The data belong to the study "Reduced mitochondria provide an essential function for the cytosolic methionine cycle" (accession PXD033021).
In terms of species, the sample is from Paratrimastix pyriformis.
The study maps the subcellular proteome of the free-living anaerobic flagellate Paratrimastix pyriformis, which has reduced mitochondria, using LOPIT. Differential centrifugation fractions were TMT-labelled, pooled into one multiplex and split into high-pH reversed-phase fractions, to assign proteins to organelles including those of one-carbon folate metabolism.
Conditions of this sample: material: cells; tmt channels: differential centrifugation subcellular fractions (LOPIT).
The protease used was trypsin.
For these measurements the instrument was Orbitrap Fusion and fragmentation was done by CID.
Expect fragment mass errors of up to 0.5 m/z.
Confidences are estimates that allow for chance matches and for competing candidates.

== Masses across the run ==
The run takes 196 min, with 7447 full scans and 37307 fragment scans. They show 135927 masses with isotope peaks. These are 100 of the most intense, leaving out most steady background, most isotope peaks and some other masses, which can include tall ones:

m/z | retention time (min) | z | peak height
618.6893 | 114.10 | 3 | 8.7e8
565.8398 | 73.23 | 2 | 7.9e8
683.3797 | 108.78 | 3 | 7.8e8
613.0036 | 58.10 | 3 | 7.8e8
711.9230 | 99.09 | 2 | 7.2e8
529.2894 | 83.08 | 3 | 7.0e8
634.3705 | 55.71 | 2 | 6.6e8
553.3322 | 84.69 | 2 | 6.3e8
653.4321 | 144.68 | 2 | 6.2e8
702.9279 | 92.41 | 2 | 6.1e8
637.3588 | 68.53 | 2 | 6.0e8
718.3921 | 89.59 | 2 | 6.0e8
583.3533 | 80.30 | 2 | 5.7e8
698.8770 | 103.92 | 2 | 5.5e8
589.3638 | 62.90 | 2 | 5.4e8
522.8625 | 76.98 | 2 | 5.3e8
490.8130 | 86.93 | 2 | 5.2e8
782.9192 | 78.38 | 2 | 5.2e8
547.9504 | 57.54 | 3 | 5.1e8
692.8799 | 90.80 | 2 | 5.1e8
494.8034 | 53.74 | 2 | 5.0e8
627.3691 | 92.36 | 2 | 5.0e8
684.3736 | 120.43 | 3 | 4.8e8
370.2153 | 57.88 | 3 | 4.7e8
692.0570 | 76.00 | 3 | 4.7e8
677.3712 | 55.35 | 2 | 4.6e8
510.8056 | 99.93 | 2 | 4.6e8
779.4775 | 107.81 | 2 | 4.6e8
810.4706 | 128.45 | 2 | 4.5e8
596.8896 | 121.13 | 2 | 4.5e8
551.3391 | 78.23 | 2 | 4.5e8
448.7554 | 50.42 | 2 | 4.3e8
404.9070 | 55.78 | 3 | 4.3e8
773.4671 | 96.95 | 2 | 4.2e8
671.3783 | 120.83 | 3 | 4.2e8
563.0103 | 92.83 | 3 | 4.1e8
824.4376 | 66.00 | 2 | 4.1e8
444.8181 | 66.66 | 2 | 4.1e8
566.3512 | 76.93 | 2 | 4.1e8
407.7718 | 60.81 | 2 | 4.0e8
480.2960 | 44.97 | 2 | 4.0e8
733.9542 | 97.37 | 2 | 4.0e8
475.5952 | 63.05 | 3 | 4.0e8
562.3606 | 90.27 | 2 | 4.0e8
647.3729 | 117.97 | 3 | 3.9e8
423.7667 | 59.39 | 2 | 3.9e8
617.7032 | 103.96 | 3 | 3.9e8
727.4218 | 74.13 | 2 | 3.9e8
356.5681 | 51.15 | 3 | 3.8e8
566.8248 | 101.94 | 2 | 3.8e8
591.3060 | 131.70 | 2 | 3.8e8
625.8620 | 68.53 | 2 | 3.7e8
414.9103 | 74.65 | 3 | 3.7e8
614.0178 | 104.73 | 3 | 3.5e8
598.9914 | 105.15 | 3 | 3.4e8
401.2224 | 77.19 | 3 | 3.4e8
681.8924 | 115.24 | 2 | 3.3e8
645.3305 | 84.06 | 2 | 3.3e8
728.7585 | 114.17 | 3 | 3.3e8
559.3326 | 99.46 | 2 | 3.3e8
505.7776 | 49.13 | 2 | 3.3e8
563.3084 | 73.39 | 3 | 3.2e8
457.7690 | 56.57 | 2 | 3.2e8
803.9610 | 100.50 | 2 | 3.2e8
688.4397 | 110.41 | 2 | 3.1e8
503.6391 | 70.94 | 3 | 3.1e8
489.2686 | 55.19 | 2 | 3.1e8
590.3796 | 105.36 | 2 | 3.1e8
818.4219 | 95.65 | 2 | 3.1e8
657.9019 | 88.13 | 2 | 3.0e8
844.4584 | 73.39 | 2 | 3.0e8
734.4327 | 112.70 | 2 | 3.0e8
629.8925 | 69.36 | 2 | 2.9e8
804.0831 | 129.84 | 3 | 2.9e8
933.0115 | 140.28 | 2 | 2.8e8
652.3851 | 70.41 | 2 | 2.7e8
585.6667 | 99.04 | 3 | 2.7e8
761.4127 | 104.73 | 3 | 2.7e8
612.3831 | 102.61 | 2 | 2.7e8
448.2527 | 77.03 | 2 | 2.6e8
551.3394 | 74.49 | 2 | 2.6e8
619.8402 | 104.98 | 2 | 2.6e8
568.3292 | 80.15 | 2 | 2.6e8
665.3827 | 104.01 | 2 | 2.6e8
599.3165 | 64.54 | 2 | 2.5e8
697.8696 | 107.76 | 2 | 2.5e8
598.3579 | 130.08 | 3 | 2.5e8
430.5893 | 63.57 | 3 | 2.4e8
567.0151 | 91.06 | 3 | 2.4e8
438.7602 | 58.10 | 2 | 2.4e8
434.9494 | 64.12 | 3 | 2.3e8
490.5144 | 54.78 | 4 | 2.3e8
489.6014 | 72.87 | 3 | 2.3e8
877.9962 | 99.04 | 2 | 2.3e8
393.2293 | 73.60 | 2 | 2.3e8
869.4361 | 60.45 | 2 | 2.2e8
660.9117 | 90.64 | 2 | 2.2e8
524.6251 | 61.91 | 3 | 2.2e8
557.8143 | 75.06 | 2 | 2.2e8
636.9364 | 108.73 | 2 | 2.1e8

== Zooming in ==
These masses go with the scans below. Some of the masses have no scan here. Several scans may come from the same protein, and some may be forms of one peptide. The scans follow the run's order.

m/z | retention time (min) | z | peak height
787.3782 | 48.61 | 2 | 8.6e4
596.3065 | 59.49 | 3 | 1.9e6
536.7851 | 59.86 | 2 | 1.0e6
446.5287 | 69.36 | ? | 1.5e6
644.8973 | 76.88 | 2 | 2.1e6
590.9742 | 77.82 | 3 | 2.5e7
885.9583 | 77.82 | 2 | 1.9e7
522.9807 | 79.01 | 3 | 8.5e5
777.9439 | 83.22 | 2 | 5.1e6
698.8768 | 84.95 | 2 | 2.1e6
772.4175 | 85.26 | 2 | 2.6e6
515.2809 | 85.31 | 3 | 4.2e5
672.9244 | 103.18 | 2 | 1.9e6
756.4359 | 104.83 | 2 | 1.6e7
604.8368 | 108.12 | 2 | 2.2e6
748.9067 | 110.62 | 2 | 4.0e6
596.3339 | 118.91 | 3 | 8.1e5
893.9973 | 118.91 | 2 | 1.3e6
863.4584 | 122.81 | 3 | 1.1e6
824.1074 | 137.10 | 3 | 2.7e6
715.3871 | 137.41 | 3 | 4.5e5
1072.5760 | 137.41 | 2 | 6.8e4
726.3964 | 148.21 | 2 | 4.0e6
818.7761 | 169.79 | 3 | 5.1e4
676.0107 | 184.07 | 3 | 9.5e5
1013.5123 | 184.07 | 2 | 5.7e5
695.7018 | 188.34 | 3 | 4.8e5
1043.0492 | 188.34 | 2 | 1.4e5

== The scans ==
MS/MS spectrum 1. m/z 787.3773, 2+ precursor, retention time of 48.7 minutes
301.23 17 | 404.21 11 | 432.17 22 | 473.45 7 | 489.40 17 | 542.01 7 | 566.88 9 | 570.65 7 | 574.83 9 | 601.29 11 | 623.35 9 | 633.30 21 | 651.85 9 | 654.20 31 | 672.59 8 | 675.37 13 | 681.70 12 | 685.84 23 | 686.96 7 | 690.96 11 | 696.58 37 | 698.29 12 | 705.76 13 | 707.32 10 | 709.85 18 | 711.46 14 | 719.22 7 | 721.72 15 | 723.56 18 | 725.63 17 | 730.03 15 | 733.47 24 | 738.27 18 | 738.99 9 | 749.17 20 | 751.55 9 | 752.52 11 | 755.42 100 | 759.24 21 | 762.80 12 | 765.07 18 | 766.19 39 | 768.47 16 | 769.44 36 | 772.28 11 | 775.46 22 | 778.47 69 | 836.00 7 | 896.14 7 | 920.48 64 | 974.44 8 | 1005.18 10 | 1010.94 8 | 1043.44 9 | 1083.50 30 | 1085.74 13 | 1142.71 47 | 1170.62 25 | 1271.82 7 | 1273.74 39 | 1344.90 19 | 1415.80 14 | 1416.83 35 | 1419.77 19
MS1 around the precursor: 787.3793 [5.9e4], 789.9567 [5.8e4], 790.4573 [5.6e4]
Explained peaks:
778.47	precursor-H2O^2
920.48	b8
1142.71	y11
1273.74	y12
654.20	y5
1083.50	b9
1170.62	b10
432.17	b2
633.30	b5
301.23	b1
489.40	b3
1085.74	y10
404.21	y3 or a2
1271.82	b11
473.45	y4-H2O
ID: [TMT6plex]-AMGGSTGEYSTQR
Conf.: 99%
Source protein: CUB domain-containing protein (PAPYR_4106, A0ABQ8UKI4)

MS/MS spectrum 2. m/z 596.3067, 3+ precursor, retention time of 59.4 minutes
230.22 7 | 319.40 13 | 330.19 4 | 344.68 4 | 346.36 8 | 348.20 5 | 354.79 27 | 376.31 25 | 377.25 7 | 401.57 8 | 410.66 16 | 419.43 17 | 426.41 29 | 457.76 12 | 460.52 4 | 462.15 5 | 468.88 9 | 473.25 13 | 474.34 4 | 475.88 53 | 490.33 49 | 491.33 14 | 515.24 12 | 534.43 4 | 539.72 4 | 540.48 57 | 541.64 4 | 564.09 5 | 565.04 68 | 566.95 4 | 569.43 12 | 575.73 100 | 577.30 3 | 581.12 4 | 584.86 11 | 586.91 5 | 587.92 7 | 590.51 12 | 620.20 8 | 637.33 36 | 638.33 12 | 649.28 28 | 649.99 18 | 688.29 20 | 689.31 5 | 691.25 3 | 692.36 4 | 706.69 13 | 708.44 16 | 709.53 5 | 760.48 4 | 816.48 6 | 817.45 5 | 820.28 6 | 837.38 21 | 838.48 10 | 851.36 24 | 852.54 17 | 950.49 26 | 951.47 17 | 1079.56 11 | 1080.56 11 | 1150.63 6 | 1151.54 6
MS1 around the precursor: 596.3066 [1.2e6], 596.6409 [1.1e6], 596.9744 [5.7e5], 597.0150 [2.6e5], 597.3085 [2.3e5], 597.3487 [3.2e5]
Explained peaks:
575.73	b8^2
540.48	b7^2
475.88	b6^2
490.33	y2
637.33	y3
426.41	b5^2
649.28	b9^2
354.79	y4^2
950.49	b6
376.31	y1
851.36	b5
837.38	y5
688.29	b4
419.43	y5^2
951.47	b6+i
708.44	y4
491.33	y2+i
319.40	y3^2
473.25	y2-NH3
706.69	b10^2
638.33	y3+i
590.51	precursor-H2O^3
1079.56	b7
838.48	y5+i
468.88	y6^2
377.25	y1+i
1150.63	b8
1151.54	b8+i
689.31	b4+i
709.53	y4+i
566.95	b8-H2O^2
474.34	y2-NH3+i
ID: [TMT6plex]-SENQYVEAM[Oxidation]NK[TMT6plex]
Conf.: 99%
Source protein: PUB domain-containing protein (PAPYR_6778, A0ABQ8UED5)

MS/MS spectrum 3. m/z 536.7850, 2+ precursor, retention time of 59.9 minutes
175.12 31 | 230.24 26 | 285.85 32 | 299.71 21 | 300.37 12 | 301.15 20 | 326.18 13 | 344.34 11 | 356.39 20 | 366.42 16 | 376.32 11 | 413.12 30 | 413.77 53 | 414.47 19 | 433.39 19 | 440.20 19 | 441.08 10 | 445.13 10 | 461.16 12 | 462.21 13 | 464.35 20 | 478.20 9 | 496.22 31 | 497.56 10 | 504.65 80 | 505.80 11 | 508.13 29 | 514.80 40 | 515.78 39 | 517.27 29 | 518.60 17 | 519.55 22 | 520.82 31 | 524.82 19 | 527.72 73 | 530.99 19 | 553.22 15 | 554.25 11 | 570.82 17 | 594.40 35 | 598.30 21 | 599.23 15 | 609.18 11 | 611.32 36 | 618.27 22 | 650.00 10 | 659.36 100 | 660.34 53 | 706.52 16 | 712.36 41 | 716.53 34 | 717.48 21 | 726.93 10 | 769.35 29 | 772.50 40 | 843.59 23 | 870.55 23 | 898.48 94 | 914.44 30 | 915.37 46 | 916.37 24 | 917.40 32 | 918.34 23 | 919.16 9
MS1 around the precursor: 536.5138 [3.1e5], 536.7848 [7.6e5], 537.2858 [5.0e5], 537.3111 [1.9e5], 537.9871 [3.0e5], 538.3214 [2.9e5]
Explained peaks:
898.48	b6
527.72	precursor-H2O^2
712.36	b4
772.50	y6
611.32	b3
175.12	y1
769.35	b5
301.15	b1
464.35	b2
462.21	y4
609.18	y5
ID: [TMT6plex]-AYFTGER
Conf.: 90%
Source protein: Cilia- and flagella-associated protein 299 (PAPYR_331, A0ABQ8UVF4)

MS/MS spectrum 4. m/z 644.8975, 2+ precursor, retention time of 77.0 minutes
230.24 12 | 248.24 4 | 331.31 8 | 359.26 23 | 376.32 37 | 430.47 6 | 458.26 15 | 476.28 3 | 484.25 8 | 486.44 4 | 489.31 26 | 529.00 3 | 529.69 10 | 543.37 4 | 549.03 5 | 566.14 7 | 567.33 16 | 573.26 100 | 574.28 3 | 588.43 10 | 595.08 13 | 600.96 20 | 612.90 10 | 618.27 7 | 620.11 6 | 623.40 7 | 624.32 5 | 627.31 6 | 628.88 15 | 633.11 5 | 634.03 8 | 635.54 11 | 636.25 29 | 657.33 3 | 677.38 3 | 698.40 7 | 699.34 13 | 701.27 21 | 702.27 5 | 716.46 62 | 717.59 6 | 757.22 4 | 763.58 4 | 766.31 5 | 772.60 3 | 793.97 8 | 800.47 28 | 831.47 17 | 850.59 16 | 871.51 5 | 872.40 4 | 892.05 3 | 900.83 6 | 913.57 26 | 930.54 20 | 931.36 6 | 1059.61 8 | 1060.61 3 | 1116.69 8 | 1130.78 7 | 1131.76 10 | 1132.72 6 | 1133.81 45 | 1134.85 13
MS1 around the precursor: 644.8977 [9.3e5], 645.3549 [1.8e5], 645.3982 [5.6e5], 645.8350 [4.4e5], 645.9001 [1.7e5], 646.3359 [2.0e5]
Explained peaks:
573.26	b3
716.46	y4
376.32	y1
800.47	b5
489.31	y2
913.57	b6 or y6-NH3
359.26	b1 or y1-NH3
701.27	b4
930.54	y6
831.47	y5
458.26	b2
588.43	y3
331.31	a1
931.36	y6+i
717.59	y4+i
702.27	b4+i
574.28	b3+i
ID: [TMT6plex]-EVDQVLK[TMT6plex]
Conf.: 80%
Next best: [TMT6plex]-EVDQVIK[TMT6plex] [15%]
Mass alone cannot separate the I and L versions.
Source protein: NYN domain-containing protein (PAPYR_8170, A0ABQ8UGJ5)

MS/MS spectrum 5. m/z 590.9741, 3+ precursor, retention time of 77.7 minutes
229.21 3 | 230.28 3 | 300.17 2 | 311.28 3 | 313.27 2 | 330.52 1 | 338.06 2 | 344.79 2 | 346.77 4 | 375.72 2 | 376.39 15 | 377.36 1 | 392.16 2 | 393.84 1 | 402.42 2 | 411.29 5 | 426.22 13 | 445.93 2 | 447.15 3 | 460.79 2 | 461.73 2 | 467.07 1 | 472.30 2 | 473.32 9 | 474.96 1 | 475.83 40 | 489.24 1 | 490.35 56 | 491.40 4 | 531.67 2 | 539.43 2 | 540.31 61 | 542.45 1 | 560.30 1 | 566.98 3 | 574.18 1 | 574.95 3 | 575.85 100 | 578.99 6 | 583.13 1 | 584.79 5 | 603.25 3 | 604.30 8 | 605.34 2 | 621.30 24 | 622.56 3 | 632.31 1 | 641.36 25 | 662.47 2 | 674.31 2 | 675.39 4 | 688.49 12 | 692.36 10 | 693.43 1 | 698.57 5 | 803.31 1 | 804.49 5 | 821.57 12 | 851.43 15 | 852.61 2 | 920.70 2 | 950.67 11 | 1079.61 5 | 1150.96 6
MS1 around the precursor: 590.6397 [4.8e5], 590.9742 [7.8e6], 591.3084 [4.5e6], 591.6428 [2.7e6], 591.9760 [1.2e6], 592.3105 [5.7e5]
Compared with scan 2, this peptide measures about 16.00 Da lighter. Recurring here: that scan's b5^2, b6, b6^2, b7, b7^2, b8^2, y1 and y2. Shifted by that mass, divided by the ion's charge: that scan's b9^2 to 641.36, b10^2 to 698.57, y3 to 621.30, y3^2 to 311.28, y4 to 692.36.
Explained peaks:
575.85	b8^2
540.31	b7^2
490.35	y2
475.83	b6^2
641.36	b9^2
621.30	y3
851.43	b5
376.39	y1
426.22	b5^2
688.49	b4
821.57	y5
950.67	b6
692.36	y4
473.32	y2-NH3
804.49	y5-NH3
698.57	b10^2
1079.61	b7
411.29	y5^2
491.40	y2+i
346.77	y4^2
675.39	y4-NH3
311.28	y3^2
566.98	b8-H2O^2
920.70	y6
402.42	y5-H2O^2
852.61	b5+i
693.43	y4+i
377.36	y1+i
ID: [TMT6plex]-SENQYVEAMNK[TMT6plex]
Conf.: 99%
Source protein: PUB domain-containing protein (PAPYR_6778, A0ABQ8UED5)

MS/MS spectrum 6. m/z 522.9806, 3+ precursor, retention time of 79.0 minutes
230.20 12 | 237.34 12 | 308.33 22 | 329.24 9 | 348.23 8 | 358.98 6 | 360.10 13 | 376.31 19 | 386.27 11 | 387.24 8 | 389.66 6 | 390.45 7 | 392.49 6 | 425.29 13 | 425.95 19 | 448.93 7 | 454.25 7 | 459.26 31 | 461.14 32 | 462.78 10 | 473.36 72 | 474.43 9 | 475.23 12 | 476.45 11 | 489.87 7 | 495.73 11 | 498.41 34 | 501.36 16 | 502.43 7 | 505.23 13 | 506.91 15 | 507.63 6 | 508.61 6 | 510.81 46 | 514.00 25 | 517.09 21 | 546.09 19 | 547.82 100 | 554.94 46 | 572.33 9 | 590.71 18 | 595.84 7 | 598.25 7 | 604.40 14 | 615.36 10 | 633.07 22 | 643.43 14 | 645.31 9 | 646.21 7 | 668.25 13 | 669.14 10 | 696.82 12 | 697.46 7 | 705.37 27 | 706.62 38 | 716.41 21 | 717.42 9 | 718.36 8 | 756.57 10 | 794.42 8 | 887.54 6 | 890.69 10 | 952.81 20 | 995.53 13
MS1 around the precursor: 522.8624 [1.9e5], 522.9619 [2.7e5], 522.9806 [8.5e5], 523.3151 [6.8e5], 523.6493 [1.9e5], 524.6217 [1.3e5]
Explained peaks:
554.94	b8^2 or y11^2
498.41	b7^2
459.26	y5 or b2
633.07	b10^2
308.33	b3^2
517.09	precursor-H2O^3
604.40	b9^2
643.43	y7
995.53	b7
360.10	y4
696.82	b12^2
230.20	y5^2 or b2^2
462.78	b6^2
756.57	y8
615.36	b3
572.33	y6
794.42	b5-NH3
598.25	b3-NH3
ID: [TMT6plex]-NDRPVLAIVGAGR
Conf.: 99%
Source protein: Short-chain dehydrogenase (PAPYR_4391, A0ABQ8UKA2)

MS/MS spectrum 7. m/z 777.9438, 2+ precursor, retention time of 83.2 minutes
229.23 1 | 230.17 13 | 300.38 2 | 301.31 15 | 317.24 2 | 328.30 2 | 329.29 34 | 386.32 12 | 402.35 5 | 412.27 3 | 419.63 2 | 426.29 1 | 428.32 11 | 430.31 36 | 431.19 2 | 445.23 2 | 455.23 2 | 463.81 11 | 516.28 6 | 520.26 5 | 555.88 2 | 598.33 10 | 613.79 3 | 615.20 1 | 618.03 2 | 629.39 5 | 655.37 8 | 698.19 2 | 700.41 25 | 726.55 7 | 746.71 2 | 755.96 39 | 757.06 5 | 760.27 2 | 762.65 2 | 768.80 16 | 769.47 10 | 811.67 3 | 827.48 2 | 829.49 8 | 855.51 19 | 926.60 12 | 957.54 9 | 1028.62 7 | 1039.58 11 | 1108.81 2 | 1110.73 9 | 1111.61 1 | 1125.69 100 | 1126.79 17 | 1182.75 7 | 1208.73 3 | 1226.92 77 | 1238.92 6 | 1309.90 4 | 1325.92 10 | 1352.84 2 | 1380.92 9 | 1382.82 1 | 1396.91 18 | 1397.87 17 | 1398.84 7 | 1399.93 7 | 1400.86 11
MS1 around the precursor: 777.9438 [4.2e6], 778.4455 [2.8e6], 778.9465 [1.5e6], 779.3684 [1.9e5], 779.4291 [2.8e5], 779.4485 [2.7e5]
Explained peaks: none
ID: none found

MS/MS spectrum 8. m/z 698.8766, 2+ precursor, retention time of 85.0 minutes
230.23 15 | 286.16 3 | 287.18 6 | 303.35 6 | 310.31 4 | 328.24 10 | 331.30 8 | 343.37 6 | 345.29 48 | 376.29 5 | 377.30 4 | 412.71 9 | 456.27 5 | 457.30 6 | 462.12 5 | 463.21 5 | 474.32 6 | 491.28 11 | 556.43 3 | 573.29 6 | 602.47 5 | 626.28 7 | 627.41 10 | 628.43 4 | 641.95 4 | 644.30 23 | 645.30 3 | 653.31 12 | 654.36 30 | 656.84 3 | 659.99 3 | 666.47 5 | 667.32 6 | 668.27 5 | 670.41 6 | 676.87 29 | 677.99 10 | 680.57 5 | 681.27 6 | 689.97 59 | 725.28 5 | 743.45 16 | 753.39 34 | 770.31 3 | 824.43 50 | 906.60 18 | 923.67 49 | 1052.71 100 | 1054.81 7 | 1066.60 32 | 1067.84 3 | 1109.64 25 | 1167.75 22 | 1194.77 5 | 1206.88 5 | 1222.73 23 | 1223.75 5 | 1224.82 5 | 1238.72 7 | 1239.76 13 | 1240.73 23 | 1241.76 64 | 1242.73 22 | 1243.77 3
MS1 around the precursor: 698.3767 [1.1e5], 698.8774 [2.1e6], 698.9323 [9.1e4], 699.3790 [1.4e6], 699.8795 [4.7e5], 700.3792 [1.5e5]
Explained peaks:
1052.71	b7
689.97	precursor-H2O^2
824.43	b5
923.67	b6
345.29	y3
753.39	b4
1066.60	y9
654.36	b3
1109.64	b8
644.30	y6
1222.73	b9
906.60	y8
743.45	y7
491.28	b2
627.41	y6-NH3
328.24	y3-NH3
331.30	b1
457.30	y4-NH3
474.32	y4
303.35	a1
1223.75	b9+i
456.27	y4-H2O
1194.77	a9
628.43	y6-NH3+i
645.30	y6+i
556.43	y5-NH3
ID: [TMT6plex]-TC[Carbamidomethyl]YVAVEGLR
Conf.: 99%
Source protein: Actin (PAPYR_6621, A0ABQ8UHA1)

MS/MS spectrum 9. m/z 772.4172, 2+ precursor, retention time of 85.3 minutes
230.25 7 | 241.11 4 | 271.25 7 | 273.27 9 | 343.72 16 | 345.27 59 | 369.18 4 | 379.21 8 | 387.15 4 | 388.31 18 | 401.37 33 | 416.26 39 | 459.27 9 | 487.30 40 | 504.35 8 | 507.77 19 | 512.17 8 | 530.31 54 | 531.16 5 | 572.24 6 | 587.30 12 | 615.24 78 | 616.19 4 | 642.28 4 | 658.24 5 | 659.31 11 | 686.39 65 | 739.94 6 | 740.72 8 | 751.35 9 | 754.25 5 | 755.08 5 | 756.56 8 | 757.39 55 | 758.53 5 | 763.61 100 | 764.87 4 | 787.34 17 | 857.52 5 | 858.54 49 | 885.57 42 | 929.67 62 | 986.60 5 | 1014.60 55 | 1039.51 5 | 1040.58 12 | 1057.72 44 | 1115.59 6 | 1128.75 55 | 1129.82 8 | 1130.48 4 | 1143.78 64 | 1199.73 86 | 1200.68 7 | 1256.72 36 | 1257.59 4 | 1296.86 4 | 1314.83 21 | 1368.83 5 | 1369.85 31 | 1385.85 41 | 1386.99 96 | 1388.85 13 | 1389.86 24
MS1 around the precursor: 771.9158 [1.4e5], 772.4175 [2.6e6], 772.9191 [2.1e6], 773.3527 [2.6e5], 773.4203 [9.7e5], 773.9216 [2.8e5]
Explained peaks:
763.61	precursor-H2O^2
1199.73	y11
615.24	b4
686.39	b5
1143.78	b9
929.67	y8
345.27	b1
1128.75	y10
1014.60	b8
757.39	b6
530.31	y4
858.54	y7
1057.72	y9
885.57	b7
487.30	b3
416.26	b2
1256.72	b10
401.37	y3
1369.85	b11
388.31	a2
787.34	y6
1040.58	y9-NH3
587.30	a4
659.31	y5
459.27	a3
1129.82	y10+i
1200.68	y11+i
271.25	y2-NH3
1115.59	a9
531.16	y4+i
857.52	a7
1039.51	y9-H2O
986.60	a8
758.53	b6+i
1257.59	b10+i
642.28	y5-NH3
616.19	b4+i
ID: [TMT6plex]-DAAQAAQEELLR
Conf.: 99%
Source protein: Uncharacterized protein (PAPYR_9296, A0ABQ8U8R2)

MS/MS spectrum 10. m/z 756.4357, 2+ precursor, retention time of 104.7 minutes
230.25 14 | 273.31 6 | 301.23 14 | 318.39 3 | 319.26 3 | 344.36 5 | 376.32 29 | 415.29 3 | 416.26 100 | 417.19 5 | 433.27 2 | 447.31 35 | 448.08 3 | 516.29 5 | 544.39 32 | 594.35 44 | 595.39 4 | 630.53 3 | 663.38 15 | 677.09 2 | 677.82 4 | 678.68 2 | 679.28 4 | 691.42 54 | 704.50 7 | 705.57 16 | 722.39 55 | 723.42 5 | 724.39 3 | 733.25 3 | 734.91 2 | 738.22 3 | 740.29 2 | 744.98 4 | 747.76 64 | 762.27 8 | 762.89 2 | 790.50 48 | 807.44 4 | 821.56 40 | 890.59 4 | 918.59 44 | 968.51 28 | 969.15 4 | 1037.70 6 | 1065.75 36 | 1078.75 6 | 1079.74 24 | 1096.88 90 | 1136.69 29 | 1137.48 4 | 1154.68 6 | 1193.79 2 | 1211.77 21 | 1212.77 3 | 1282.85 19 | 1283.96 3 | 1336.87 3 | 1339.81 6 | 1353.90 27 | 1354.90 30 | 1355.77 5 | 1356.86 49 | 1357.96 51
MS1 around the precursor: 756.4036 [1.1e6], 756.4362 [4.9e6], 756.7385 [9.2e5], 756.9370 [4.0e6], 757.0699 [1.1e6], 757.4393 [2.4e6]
Explained peaks:
416.26	b2
1096.88	y7
747.76	precursor-H2O^2
722.39	y4
691.42	b4
790.50	b5
918.59	b6
594.35	y3
821.56	y5
1065.75	b7
447.31	y2
544.39	b3
376.32	y1
1136.69	b8
968.51	y6
1079.74	y7-NH3
1211.77	y8
705.57	y4-NH3
663.38	a4
301.23	b1
704.50	y4-H2O
1078.75	y7-H2O
1037.70	a7
273.31	a1
417.19	b2+i
516.29	a3
723.42	y4+i
890.59	a6
595.39	y3+i
1212.77	y8+i
1193.79	y8-H2O
ID: [TMT6plex]-ADQFVQFAK[TMT6plex]
Conf.: 99%
Source protein: PUB domain-containing protein (PAPYR_6778, A0ABQ8UED5)

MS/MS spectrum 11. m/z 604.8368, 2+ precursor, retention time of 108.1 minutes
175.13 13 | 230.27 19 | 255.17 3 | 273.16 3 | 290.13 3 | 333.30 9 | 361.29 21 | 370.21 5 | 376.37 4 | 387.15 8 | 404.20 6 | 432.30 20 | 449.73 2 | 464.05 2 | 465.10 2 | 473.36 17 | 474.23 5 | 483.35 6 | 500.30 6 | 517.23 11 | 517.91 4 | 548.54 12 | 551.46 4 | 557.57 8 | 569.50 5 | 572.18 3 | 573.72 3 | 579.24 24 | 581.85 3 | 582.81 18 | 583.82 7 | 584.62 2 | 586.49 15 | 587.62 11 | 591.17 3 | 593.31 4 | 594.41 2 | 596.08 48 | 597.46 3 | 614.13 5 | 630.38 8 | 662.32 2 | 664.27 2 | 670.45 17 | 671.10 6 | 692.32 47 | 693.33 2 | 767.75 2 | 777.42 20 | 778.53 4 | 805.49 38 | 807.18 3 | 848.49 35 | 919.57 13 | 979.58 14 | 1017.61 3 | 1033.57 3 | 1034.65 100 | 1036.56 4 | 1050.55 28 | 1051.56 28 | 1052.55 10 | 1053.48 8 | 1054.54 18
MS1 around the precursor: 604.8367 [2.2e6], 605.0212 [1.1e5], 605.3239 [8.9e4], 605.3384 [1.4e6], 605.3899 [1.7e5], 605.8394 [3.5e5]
Explained peaks:
1034.65	b7
596.08	precursor-H2O^2
692.32	b4
805.49	b5
848.49	y7
579.24	b3
361.29	b1
777.42	y6
432.30	b2
919.57	b6
175.13	y1
517.23	y4
333.30	a1
630.38	y5
387.15	y3-NH3
500.30	y4-NH3
551.46	a3
778.53	y6+i
273.16	y2-NH3
1017.61	b7-NH3
290.13	y2
693.33	b4+i
ID: [TMT6plex]-MAFLLNDR
Conf.: 99%
Source protein: Uncharacterized protein (PAPYR_7843, A0ABQ8UC05)

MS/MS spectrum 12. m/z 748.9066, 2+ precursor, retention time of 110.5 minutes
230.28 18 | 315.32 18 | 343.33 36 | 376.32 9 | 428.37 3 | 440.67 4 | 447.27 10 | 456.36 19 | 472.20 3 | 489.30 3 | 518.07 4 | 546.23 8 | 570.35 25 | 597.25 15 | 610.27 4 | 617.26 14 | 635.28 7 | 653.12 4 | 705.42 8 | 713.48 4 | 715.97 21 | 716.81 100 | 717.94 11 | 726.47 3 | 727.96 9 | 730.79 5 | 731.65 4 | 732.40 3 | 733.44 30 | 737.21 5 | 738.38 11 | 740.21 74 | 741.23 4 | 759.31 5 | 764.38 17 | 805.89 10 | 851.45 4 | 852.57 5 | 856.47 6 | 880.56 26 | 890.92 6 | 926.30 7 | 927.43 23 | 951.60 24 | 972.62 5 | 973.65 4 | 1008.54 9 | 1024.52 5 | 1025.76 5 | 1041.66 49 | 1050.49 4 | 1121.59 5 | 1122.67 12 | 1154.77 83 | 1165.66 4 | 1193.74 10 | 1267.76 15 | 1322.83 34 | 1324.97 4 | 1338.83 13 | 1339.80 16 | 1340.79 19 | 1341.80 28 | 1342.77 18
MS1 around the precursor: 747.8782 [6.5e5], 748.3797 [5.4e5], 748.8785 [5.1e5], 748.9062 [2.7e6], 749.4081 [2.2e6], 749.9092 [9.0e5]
Explained peaks:
1154.77	y10
740.21	precursor-H2O^2
1041.66	y9
343.33	b1
1322.83	b10
733.44	b4
880.56	b5
570.35	b3
951.60	b6
927.43	y8
456.36	b2
315.32	a1
764.38	y7
617.26	y6
1122.67	b8
1193.74	b9
1008.54	b7
546.23	y5
705.42	a4
1024.52	y9-NH3
852.57	a5
1165.66	a9
472.20	y4-NH3
489.30	y4
428.37	a2
ID: [TMT6plex]-ILNYFAGNAER
Conf.: 99%
Source protein: PUB domain-containing protein (PAPYR_6778, A0ABQ8UED5)

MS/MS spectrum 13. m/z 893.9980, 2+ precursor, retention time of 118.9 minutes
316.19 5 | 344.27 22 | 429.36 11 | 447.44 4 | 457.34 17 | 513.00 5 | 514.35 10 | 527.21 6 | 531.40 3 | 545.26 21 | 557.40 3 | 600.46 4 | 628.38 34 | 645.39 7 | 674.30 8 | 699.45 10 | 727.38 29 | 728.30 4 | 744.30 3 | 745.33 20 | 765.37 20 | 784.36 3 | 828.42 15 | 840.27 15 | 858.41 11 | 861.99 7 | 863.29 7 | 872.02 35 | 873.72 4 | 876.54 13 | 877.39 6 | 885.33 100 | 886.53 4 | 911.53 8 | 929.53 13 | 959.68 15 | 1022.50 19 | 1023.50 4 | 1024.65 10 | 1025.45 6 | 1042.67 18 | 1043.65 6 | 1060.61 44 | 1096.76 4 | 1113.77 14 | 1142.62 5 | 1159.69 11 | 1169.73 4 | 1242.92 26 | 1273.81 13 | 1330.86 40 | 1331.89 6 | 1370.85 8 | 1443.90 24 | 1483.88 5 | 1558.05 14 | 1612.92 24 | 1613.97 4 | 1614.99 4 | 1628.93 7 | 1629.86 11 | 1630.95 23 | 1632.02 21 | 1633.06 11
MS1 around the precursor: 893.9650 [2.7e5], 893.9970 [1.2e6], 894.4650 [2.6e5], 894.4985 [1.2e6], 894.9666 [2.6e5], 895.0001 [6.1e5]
Explained peaks:
885.33	precursor-H2O^2
1060.61	y9
1330.86	y12
628.38	b4
727.38	b5 or y6-H2O
1242.92	b10
1443.90	y13
1612.92	b13
344.27	b1
545.26	y4
745.33	y6
1042.67	b8
457.34	b2
828.42	b6
959.68	y8
1113.77	b9
1273.81	y11
929.53	b7
1159.69	y10
858.41	y7
429.36	a2
699.45	a5
1024.65	b8-H2O
514.35	b3
1370.85	b11
911.53	b7-H2O
674.30	y5
1331.89	y12+i
1025.45	b8-H2O+i
527.21	y4-H2O
1142.62	y10-NH3
1483.88	b12
316.19	a1
1613.97	b13+i
1096.76	b9-NH3
600.46	a4
ID: [TMT6plex]-NLGNVTTLAEQLER
Conf.: 99%
Source protein: Short-chain dehydrogenase (PAPYR_4391, A0ABQ8UKA2)

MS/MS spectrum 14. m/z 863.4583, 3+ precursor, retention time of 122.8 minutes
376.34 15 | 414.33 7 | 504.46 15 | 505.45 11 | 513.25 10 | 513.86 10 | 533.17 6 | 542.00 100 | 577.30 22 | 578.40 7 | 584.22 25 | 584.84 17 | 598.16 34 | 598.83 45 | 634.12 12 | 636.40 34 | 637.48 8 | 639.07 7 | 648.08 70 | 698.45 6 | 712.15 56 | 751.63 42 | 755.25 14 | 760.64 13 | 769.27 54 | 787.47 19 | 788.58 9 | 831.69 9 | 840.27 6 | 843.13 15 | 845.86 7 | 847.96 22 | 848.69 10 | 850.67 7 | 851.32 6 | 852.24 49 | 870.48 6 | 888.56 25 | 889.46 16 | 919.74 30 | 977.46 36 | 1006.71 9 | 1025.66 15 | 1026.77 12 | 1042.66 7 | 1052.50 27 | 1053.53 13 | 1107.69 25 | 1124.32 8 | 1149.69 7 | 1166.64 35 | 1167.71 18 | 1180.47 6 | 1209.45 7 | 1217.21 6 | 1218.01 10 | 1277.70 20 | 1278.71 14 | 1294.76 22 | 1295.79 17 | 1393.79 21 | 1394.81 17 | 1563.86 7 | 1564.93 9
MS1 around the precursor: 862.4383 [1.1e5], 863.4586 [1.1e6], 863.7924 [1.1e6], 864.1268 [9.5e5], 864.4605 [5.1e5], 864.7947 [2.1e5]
Explained peaks:
542.00	b8^2
648.08	b10^2
712.15	b11^2
769.27	b12^2
598.83	b9^2
751.63	y4
977.46	b15^2
1166.64	y7
636.40	y3
919.74	b14^2
1052.50	y6
888.56	b6
1294.76	b10 or y8
577.30	b3
1393.79	y9
787.47	b5
1167.71	y7+i
1394.81	y9+i
889.46	b6+i
376.34	y1
1025.66	b7
1053.53	y6+i
1026.77	b7+i
513.25	b7^2
1006.71	y15^2
788.58	b5+i
637.48	y3+i
414.33	b2
1149.69	y7-NH3
578.40	b3+i
1042.66	b16^2
1563.86	y11
851.32	y12^2
870.48	b6-H2O
ID: [TMT6plex]-LAYPITHGIVQNWDDMEK[TMT6plex]
Conf.: 99%
Source protein: Actin (PAPYR_6621, A0ABQ8UHA1)

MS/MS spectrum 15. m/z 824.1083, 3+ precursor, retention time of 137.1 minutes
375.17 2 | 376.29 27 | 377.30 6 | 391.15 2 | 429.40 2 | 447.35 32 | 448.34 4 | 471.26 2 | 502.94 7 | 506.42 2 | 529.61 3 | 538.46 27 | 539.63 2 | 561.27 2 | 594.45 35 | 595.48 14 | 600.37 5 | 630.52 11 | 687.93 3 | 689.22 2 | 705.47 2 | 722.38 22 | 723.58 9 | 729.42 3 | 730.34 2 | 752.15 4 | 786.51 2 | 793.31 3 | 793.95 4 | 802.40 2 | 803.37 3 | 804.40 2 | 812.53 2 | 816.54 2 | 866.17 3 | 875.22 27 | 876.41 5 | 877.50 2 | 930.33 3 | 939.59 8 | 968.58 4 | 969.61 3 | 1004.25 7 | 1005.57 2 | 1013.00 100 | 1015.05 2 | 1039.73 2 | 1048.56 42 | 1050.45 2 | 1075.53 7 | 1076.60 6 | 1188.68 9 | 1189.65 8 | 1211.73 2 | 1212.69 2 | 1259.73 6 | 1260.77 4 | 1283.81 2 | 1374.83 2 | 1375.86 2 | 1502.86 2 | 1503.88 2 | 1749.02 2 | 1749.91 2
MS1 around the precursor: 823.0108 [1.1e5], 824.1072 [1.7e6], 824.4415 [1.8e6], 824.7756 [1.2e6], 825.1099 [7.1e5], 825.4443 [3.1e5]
Relative to scan 10, this peptide measures about 958.45 Da heavier. The peaks in common include that scan's y1, y2, y3, y4, y6 and y8. Shifted by that mass: scan 10's b1 to 1259.73 (b9 here), b2 to 1374.83 (b10 here).
Explained peaks:
594.45	y3
447.35	y2
376.29	y1
538.46	b7^2
875.22	b13^2
722.38	y4
595.48	y3+i
630.52	b9^2
723.58	y4+i
1188.68	b8
1075.53	b7
1076.60	b7+i
1259.73	b9
377.30	y1+i
600.37	b3
448.34	y2+i
1260.77	b9+i
752.15	b11^2
968.58	y6
729.42	b4
969.61	y6+i
687.93	b10^2
866.17	b13-H2O^2
705.47	y4-NH3
1211.73	y8
429.40	y2-H2O
816.54	b12-H2O^2
471.26	b2
1374.83	b10
730.34	b4+i
1212.69	y8+i
ID: [TMT6plex]-QLEEM[Oxidation]QALADQFVQFAK[TMT6plex]
Conf.: 99%
Source protein: PUB domain-containing protein (PAPYR_6778, A0ABQ8UED5)

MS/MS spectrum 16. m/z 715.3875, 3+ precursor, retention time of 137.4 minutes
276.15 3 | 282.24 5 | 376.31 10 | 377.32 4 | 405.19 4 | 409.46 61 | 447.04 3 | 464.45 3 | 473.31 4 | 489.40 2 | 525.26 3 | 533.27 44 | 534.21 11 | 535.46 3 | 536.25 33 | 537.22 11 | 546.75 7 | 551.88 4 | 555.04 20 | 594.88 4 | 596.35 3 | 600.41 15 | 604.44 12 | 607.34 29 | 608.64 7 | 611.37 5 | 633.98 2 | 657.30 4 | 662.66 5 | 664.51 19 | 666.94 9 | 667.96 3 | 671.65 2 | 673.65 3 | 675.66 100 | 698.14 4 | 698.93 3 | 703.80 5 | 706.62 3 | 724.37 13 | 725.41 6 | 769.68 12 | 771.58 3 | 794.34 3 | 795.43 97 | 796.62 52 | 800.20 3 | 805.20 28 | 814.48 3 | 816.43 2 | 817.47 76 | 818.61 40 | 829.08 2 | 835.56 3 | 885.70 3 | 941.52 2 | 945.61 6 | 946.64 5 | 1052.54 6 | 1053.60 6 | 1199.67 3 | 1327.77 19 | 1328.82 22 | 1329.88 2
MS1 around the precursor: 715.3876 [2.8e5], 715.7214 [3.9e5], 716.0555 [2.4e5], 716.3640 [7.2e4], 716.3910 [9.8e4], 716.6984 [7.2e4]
Explained peaks:
675.66	y9^2
795.43	b5
817.47	y5
409.46	y5^2
796.62	b5+i
818.61	y5+i
536.25	y2
607.34	y3
805.20	b12^2
664.51	b9^2
1327.77	b9
600.41	b8^2
724.37	b4
769.68	b11^2
537.22	y2+i
376.31	y1
666.94	y9-NH3^2
546.75	y7^2
945.61	y6
725.41	b4+i
1052.54	b7
611.37	b3
946.64	y6+i
473.31	y6^2
1199.67	b8
ID: [TMT6plex]-AFYIAPC[Carbamidomethyl]FQPLAC[Carbamidomethyl]K[TMT6plex]
Conf.: 99%
Source protein: Uncharacterized protein (PAPYR_7843, A0ABQ8UC05)

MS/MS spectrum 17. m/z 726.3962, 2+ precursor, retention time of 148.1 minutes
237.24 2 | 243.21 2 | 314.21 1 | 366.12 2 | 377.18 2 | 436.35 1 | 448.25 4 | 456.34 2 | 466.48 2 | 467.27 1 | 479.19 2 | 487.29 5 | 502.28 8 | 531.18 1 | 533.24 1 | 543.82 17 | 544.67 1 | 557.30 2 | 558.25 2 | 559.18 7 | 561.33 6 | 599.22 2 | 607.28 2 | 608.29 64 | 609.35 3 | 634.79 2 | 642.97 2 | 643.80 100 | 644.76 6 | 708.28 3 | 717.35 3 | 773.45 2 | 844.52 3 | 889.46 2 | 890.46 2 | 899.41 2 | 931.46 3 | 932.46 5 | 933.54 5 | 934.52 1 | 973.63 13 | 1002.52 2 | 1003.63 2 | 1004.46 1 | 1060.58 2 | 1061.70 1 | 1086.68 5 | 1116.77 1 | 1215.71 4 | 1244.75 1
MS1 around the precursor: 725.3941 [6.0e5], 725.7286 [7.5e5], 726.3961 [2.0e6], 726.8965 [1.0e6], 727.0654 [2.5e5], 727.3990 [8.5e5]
Explained peaks:
608.29	y5
543.82	b8^2
973.63	b7
1086.68	b8
1215.71	b9
717.35	precursor-H2O^2
609.35	y5+i
844.52	b6
773.45	b5
366.12	y3
ID: [TMT6plex]-LITSEAELEAF
Conf.: 99%
Source protein: PUB domain-containing protein (PAPYR_6778, A0ABQ8UED5)

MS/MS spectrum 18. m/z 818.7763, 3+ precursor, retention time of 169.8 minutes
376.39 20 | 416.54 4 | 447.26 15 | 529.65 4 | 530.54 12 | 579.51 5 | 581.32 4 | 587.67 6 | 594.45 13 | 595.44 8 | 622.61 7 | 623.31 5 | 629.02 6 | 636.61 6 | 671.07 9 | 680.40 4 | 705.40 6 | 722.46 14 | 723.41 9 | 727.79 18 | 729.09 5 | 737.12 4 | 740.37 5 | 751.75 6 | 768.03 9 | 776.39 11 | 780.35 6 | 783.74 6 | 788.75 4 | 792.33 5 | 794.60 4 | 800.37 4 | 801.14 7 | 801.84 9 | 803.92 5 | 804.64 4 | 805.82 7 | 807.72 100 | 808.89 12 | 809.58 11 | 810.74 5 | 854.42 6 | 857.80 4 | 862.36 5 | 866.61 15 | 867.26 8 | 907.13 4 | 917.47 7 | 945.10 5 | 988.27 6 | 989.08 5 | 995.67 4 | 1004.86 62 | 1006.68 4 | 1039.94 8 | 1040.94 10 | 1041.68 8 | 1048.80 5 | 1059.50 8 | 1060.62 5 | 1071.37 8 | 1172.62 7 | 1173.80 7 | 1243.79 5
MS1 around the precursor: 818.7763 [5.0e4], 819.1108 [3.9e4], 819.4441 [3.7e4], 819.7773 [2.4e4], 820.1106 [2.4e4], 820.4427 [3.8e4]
Compared with scan 15, this peptide measures about 16.00 Da lighter. The peaks in common include scan 15's y1, y2, y3 and y4. Shifted by that mass, divided by the ion's charge: that scan's b7 to 1059.50, b7^2 to 530.54, b8 to 1172.62, b9 to 1243.79.
Explained peaks:
1004.86	b15^2
376.39	y1
447.26	y2
722.46	y4
594.45	y3
530.54	b7^2
671.07	b10-H2O^2
1059.50	b7
1172.62	b8
705.40	y4-NH3
1060.62	b7+i
1243.79	b9
ID: [TMT6plex]-QLEEMQALADQFVQFAK[TMT6plex]
Conf.: 99%
Source protein: PUB domain-containing protein (PAPYR_6778, A0ABQ8UED5)

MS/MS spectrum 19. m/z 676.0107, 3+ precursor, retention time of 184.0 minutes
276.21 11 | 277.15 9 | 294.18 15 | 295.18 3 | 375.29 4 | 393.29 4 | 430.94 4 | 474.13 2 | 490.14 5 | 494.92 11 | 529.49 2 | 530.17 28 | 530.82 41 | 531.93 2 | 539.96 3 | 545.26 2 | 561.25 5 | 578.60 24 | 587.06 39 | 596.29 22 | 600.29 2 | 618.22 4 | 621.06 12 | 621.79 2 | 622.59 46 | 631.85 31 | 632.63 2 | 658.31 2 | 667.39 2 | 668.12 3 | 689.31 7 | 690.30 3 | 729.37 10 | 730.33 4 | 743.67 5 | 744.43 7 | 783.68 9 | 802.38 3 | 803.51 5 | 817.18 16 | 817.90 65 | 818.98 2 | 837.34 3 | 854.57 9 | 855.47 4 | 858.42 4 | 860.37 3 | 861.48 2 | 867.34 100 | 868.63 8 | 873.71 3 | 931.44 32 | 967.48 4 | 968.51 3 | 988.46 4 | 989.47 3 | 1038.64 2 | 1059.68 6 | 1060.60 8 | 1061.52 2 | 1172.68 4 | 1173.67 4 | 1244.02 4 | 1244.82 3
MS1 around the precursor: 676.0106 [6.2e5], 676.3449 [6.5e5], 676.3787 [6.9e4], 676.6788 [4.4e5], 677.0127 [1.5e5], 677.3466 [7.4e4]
Relative to scan 18, this peptide measures about 428.30 Da lighter. Recurring here: scan 18's b7, b7^2 and b8. Shifted by that mass: scan 18's y4 to 294.18 (y2 here).
Explained peaks:
867.34	b13^2
817.90	b12^2
622.59	b9^2
587.06	b8^2
931.44	b14^2
530.17	b7^2
294.18	y2
276.21	y2-H2O
494.92	b6^2
729.37	b4
854.57	y7
783.68	y6
1059.68	b7
967.48	y8
855.47	y7+i
730.33	b4+i
1172.68	b8
393.29	y3
375.29	y3-H2O
1173.67	b8+i
968.51	y8+i
1038.64	y9
ID: [TMT6plex]-QLEEMQALADQFVQF
Conf.: 90%
Source protein: PUB domain-containing protein (PAPYR_6778, A0ABQ8UED5)

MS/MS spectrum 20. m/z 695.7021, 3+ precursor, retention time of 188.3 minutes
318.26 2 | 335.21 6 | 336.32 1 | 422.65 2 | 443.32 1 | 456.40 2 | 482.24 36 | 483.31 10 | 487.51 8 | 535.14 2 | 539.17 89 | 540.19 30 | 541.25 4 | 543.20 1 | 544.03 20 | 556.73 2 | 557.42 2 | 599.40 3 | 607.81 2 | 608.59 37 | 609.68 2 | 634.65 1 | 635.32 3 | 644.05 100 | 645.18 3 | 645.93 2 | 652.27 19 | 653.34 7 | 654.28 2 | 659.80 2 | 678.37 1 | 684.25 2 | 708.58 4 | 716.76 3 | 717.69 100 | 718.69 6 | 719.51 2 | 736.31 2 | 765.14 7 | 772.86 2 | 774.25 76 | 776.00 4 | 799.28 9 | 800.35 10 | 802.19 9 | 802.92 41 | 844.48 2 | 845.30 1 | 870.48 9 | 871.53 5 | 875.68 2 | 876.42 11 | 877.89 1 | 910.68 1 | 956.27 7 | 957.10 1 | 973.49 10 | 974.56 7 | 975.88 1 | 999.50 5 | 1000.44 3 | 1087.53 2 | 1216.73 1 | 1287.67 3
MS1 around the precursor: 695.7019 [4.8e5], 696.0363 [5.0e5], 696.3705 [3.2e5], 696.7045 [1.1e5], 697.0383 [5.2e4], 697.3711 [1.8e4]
Against scan 17, this peptide measures about 633.31 Da heavier. Shared peaks include scan 17's b7 and b8^2. Shifted by that mass: that scan's y3 to 999.50 (y8 here).
Explained peaks:
644.05	b10^2
717.69	b11^2
539.17	y4
774.25	b12^2
802.92	b13^2
608.59	b9^2
482.24	y3
540.19	y4+i
544.03	b8^2
652.27	y5
876.42	b14^2
973.49	b7
483.31	y3+i
870.48	y7
799.28	y6
487.51	b7^2
974.56	b7+i
653.34	y5+i
335.21	y2
999.50	y8
871.53	y7+i
708.58	b11-H2O^2
599.40	b9-H2O^2
1000.44	y8+i
ID: [TMT6plex]-LITSEAELEAFLGFC[Carbamidomethyl]R
Conf.: 99%
Source protein: PUB domain-containing protein (PAPYR_6778, A0ABQ8UED5)

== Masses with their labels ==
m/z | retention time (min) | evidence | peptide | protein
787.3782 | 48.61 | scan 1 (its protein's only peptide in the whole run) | [TMT6plex]-AMGGSTGEYSTQR | CUB domain-containing protein (A0ABQ8UKI4) (rests on one peptide)
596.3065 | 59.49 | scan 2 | [TMT6plex]-SENQYVEAM[Oxidation]NK[TMT6plex] | PUB domain-containing protein (A0ABQ8UED5)
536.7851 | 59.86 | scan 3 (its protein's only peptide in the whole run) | [TMT6plex]-AYFTGER | Cilia- and flagella-associated protein 299 (A0ABQ8UVF4) (rests on one peptide)
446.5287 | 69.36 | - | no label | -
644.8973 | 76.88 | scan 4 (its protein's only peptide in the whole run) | [TMT6plex]-EVDQVLK[TMT6plex] (I or L uncertain) | NYN domain-containing protein (A0ABQ8UGJ5) (rests on one peptide)
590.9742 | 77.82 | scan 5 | [TMT6plex]-SENQYVEAMNK[TMT6plex] | PUB domain-containing protein (A0ABQ8UED5)
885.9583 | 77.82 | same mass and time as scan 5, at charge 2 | [TMT6plex]-SENQYVEAMNK[TMT6plex] | PUB domain-containing protein (A0ABQ8UED5)
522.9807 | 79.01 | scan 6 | [TMT6plex]-NDRPVLAIVGAGR | Short-chain dehydrogenase (A0ABQ8UKA2)
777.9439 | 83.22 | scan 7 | no label | -
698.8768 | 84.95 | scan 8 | [TMT6plex]-TC[Carbamidomethyl]YVAVEGLR | Actin (A0ABQ8UHA1)
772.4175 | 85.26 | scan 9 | [TMT6plex]-DAAQAAQEELLR | Uncharacterized protein (A0ABQ8U8R2)
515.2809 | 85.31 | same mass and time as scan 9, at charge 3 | [TMT6plex]-DAAQAAQEELLR | Uncharacterized protein (A0ABQ8U8R2)
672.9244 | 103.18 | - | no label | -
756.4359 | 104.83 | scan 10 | [TMT6plex]-ADQFVQFAK[TMT6plex] | PUB domain-containing protein (A0ABQ8UED5)
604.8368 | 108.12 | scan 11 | [TMT6plex]-MAFLLNDR | Uncharacterized protein (A0ABQ8UC05)
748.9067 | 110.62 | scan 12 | [TMT6plex]-ILNYFAGNAER | PUB domain-containing protein (A0ABQ8UED5)
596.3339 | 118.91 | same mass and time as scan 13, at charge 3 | [TMT6plex]-NLGNVTTLAEQLER | Short-chain dehydrogenase (A0ABQ8UKA2)
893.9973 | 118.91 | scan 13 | [TMT6plex]-NLGNVTTLAEQLER | Short-chain dehydrogenase (A0ABQ8UKA2)
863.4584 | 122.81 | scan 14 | [TMT6plex]-LAYPITHGIVQNWDDMEK[TMT6plex] | Actin (A0ABQ8UHA1)
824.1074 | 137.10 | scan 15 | [TMT6plex]-QLEEM[Oxidation]QALADQFVQFAK[TMT6plex] | PUB domain-containing protein (A0ABQ8UED5)
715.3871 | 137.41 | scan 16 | [TMT6plex]-AFYIAPC[Carbamidomethyl]FQPLAC[Carbamidomethyl]K[TMT6plex] | Uncharacterized protein (A0ABQ8UC05)
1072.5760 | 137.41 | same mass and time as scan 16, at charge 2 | [TMT6plex]-AFYIAPC[Carbamidomethyl]FQPLAC[Carbamidomethyl]K[TMT6plex] | Uncharacterized protein (A0ABQ8UC05)
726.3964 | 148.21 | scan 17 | [TMT6plex]-LITSEAELEAF | PUB domain-containing protein (A0ABQ8UED5)
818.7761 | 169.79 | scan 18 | [TMT6plex]-QLEEMQALADQFVQFAK[TMT6plex] | PUB domain-containing protein (A0ABQ8UED5)
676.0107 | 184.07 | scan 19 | [TMT6plex]-QLEEMQALADQFVQF | PUB domain-containing protein (A0ABQ8UED5)
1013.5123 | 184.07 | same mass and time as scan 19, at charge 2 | [TMT6plex]-QLEEMQALADQFVQF | PUB domain-containing protein (A0ABQ8UED5)
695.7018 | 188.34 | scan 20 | [TMT6plex]-LITSEAELEAFLGFC[Carbamidomethyl]R | PUB domain-containing protein (A0ABQ8UED5)
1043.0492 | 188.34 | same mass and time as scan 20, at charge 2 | [TMT6plex]-LITSEAELEAFLGFC[Carbamidomethyl]R | PUB domain-containing protein (A0ABQ8UED5)

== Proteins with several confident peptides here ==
- Scans 2, 5, 10, 12, 15, 17, 18, 19 and 20: 7 peptides of PUB domain-containing protein (PAPYR_6778, A0ABQ8UED5). These scans cover residues 12-22, 64-80, 105-115 and 127-142 of its 296 residues.
- Scans 6 and 13: 2 peptides of Short-chain dehydrogenase (PAPYR_4391, A0ABQ8UKA2). These scans cover residues 7-19 and 42-55 of its 237 residues.
- Scans 8 and 14: 2 peptides of Actin (PAPYR_6621, A0ABQ8UHA1). These scans cover residues 72-89 and 220-229 of its 310 residues.
- Scans 11 and 16: 2 peptides of Uncharacterized protein (PAPYR_7843, A0ABQ8UC05). These scans cover residues 1-8 and 131-144 of its 179 residues.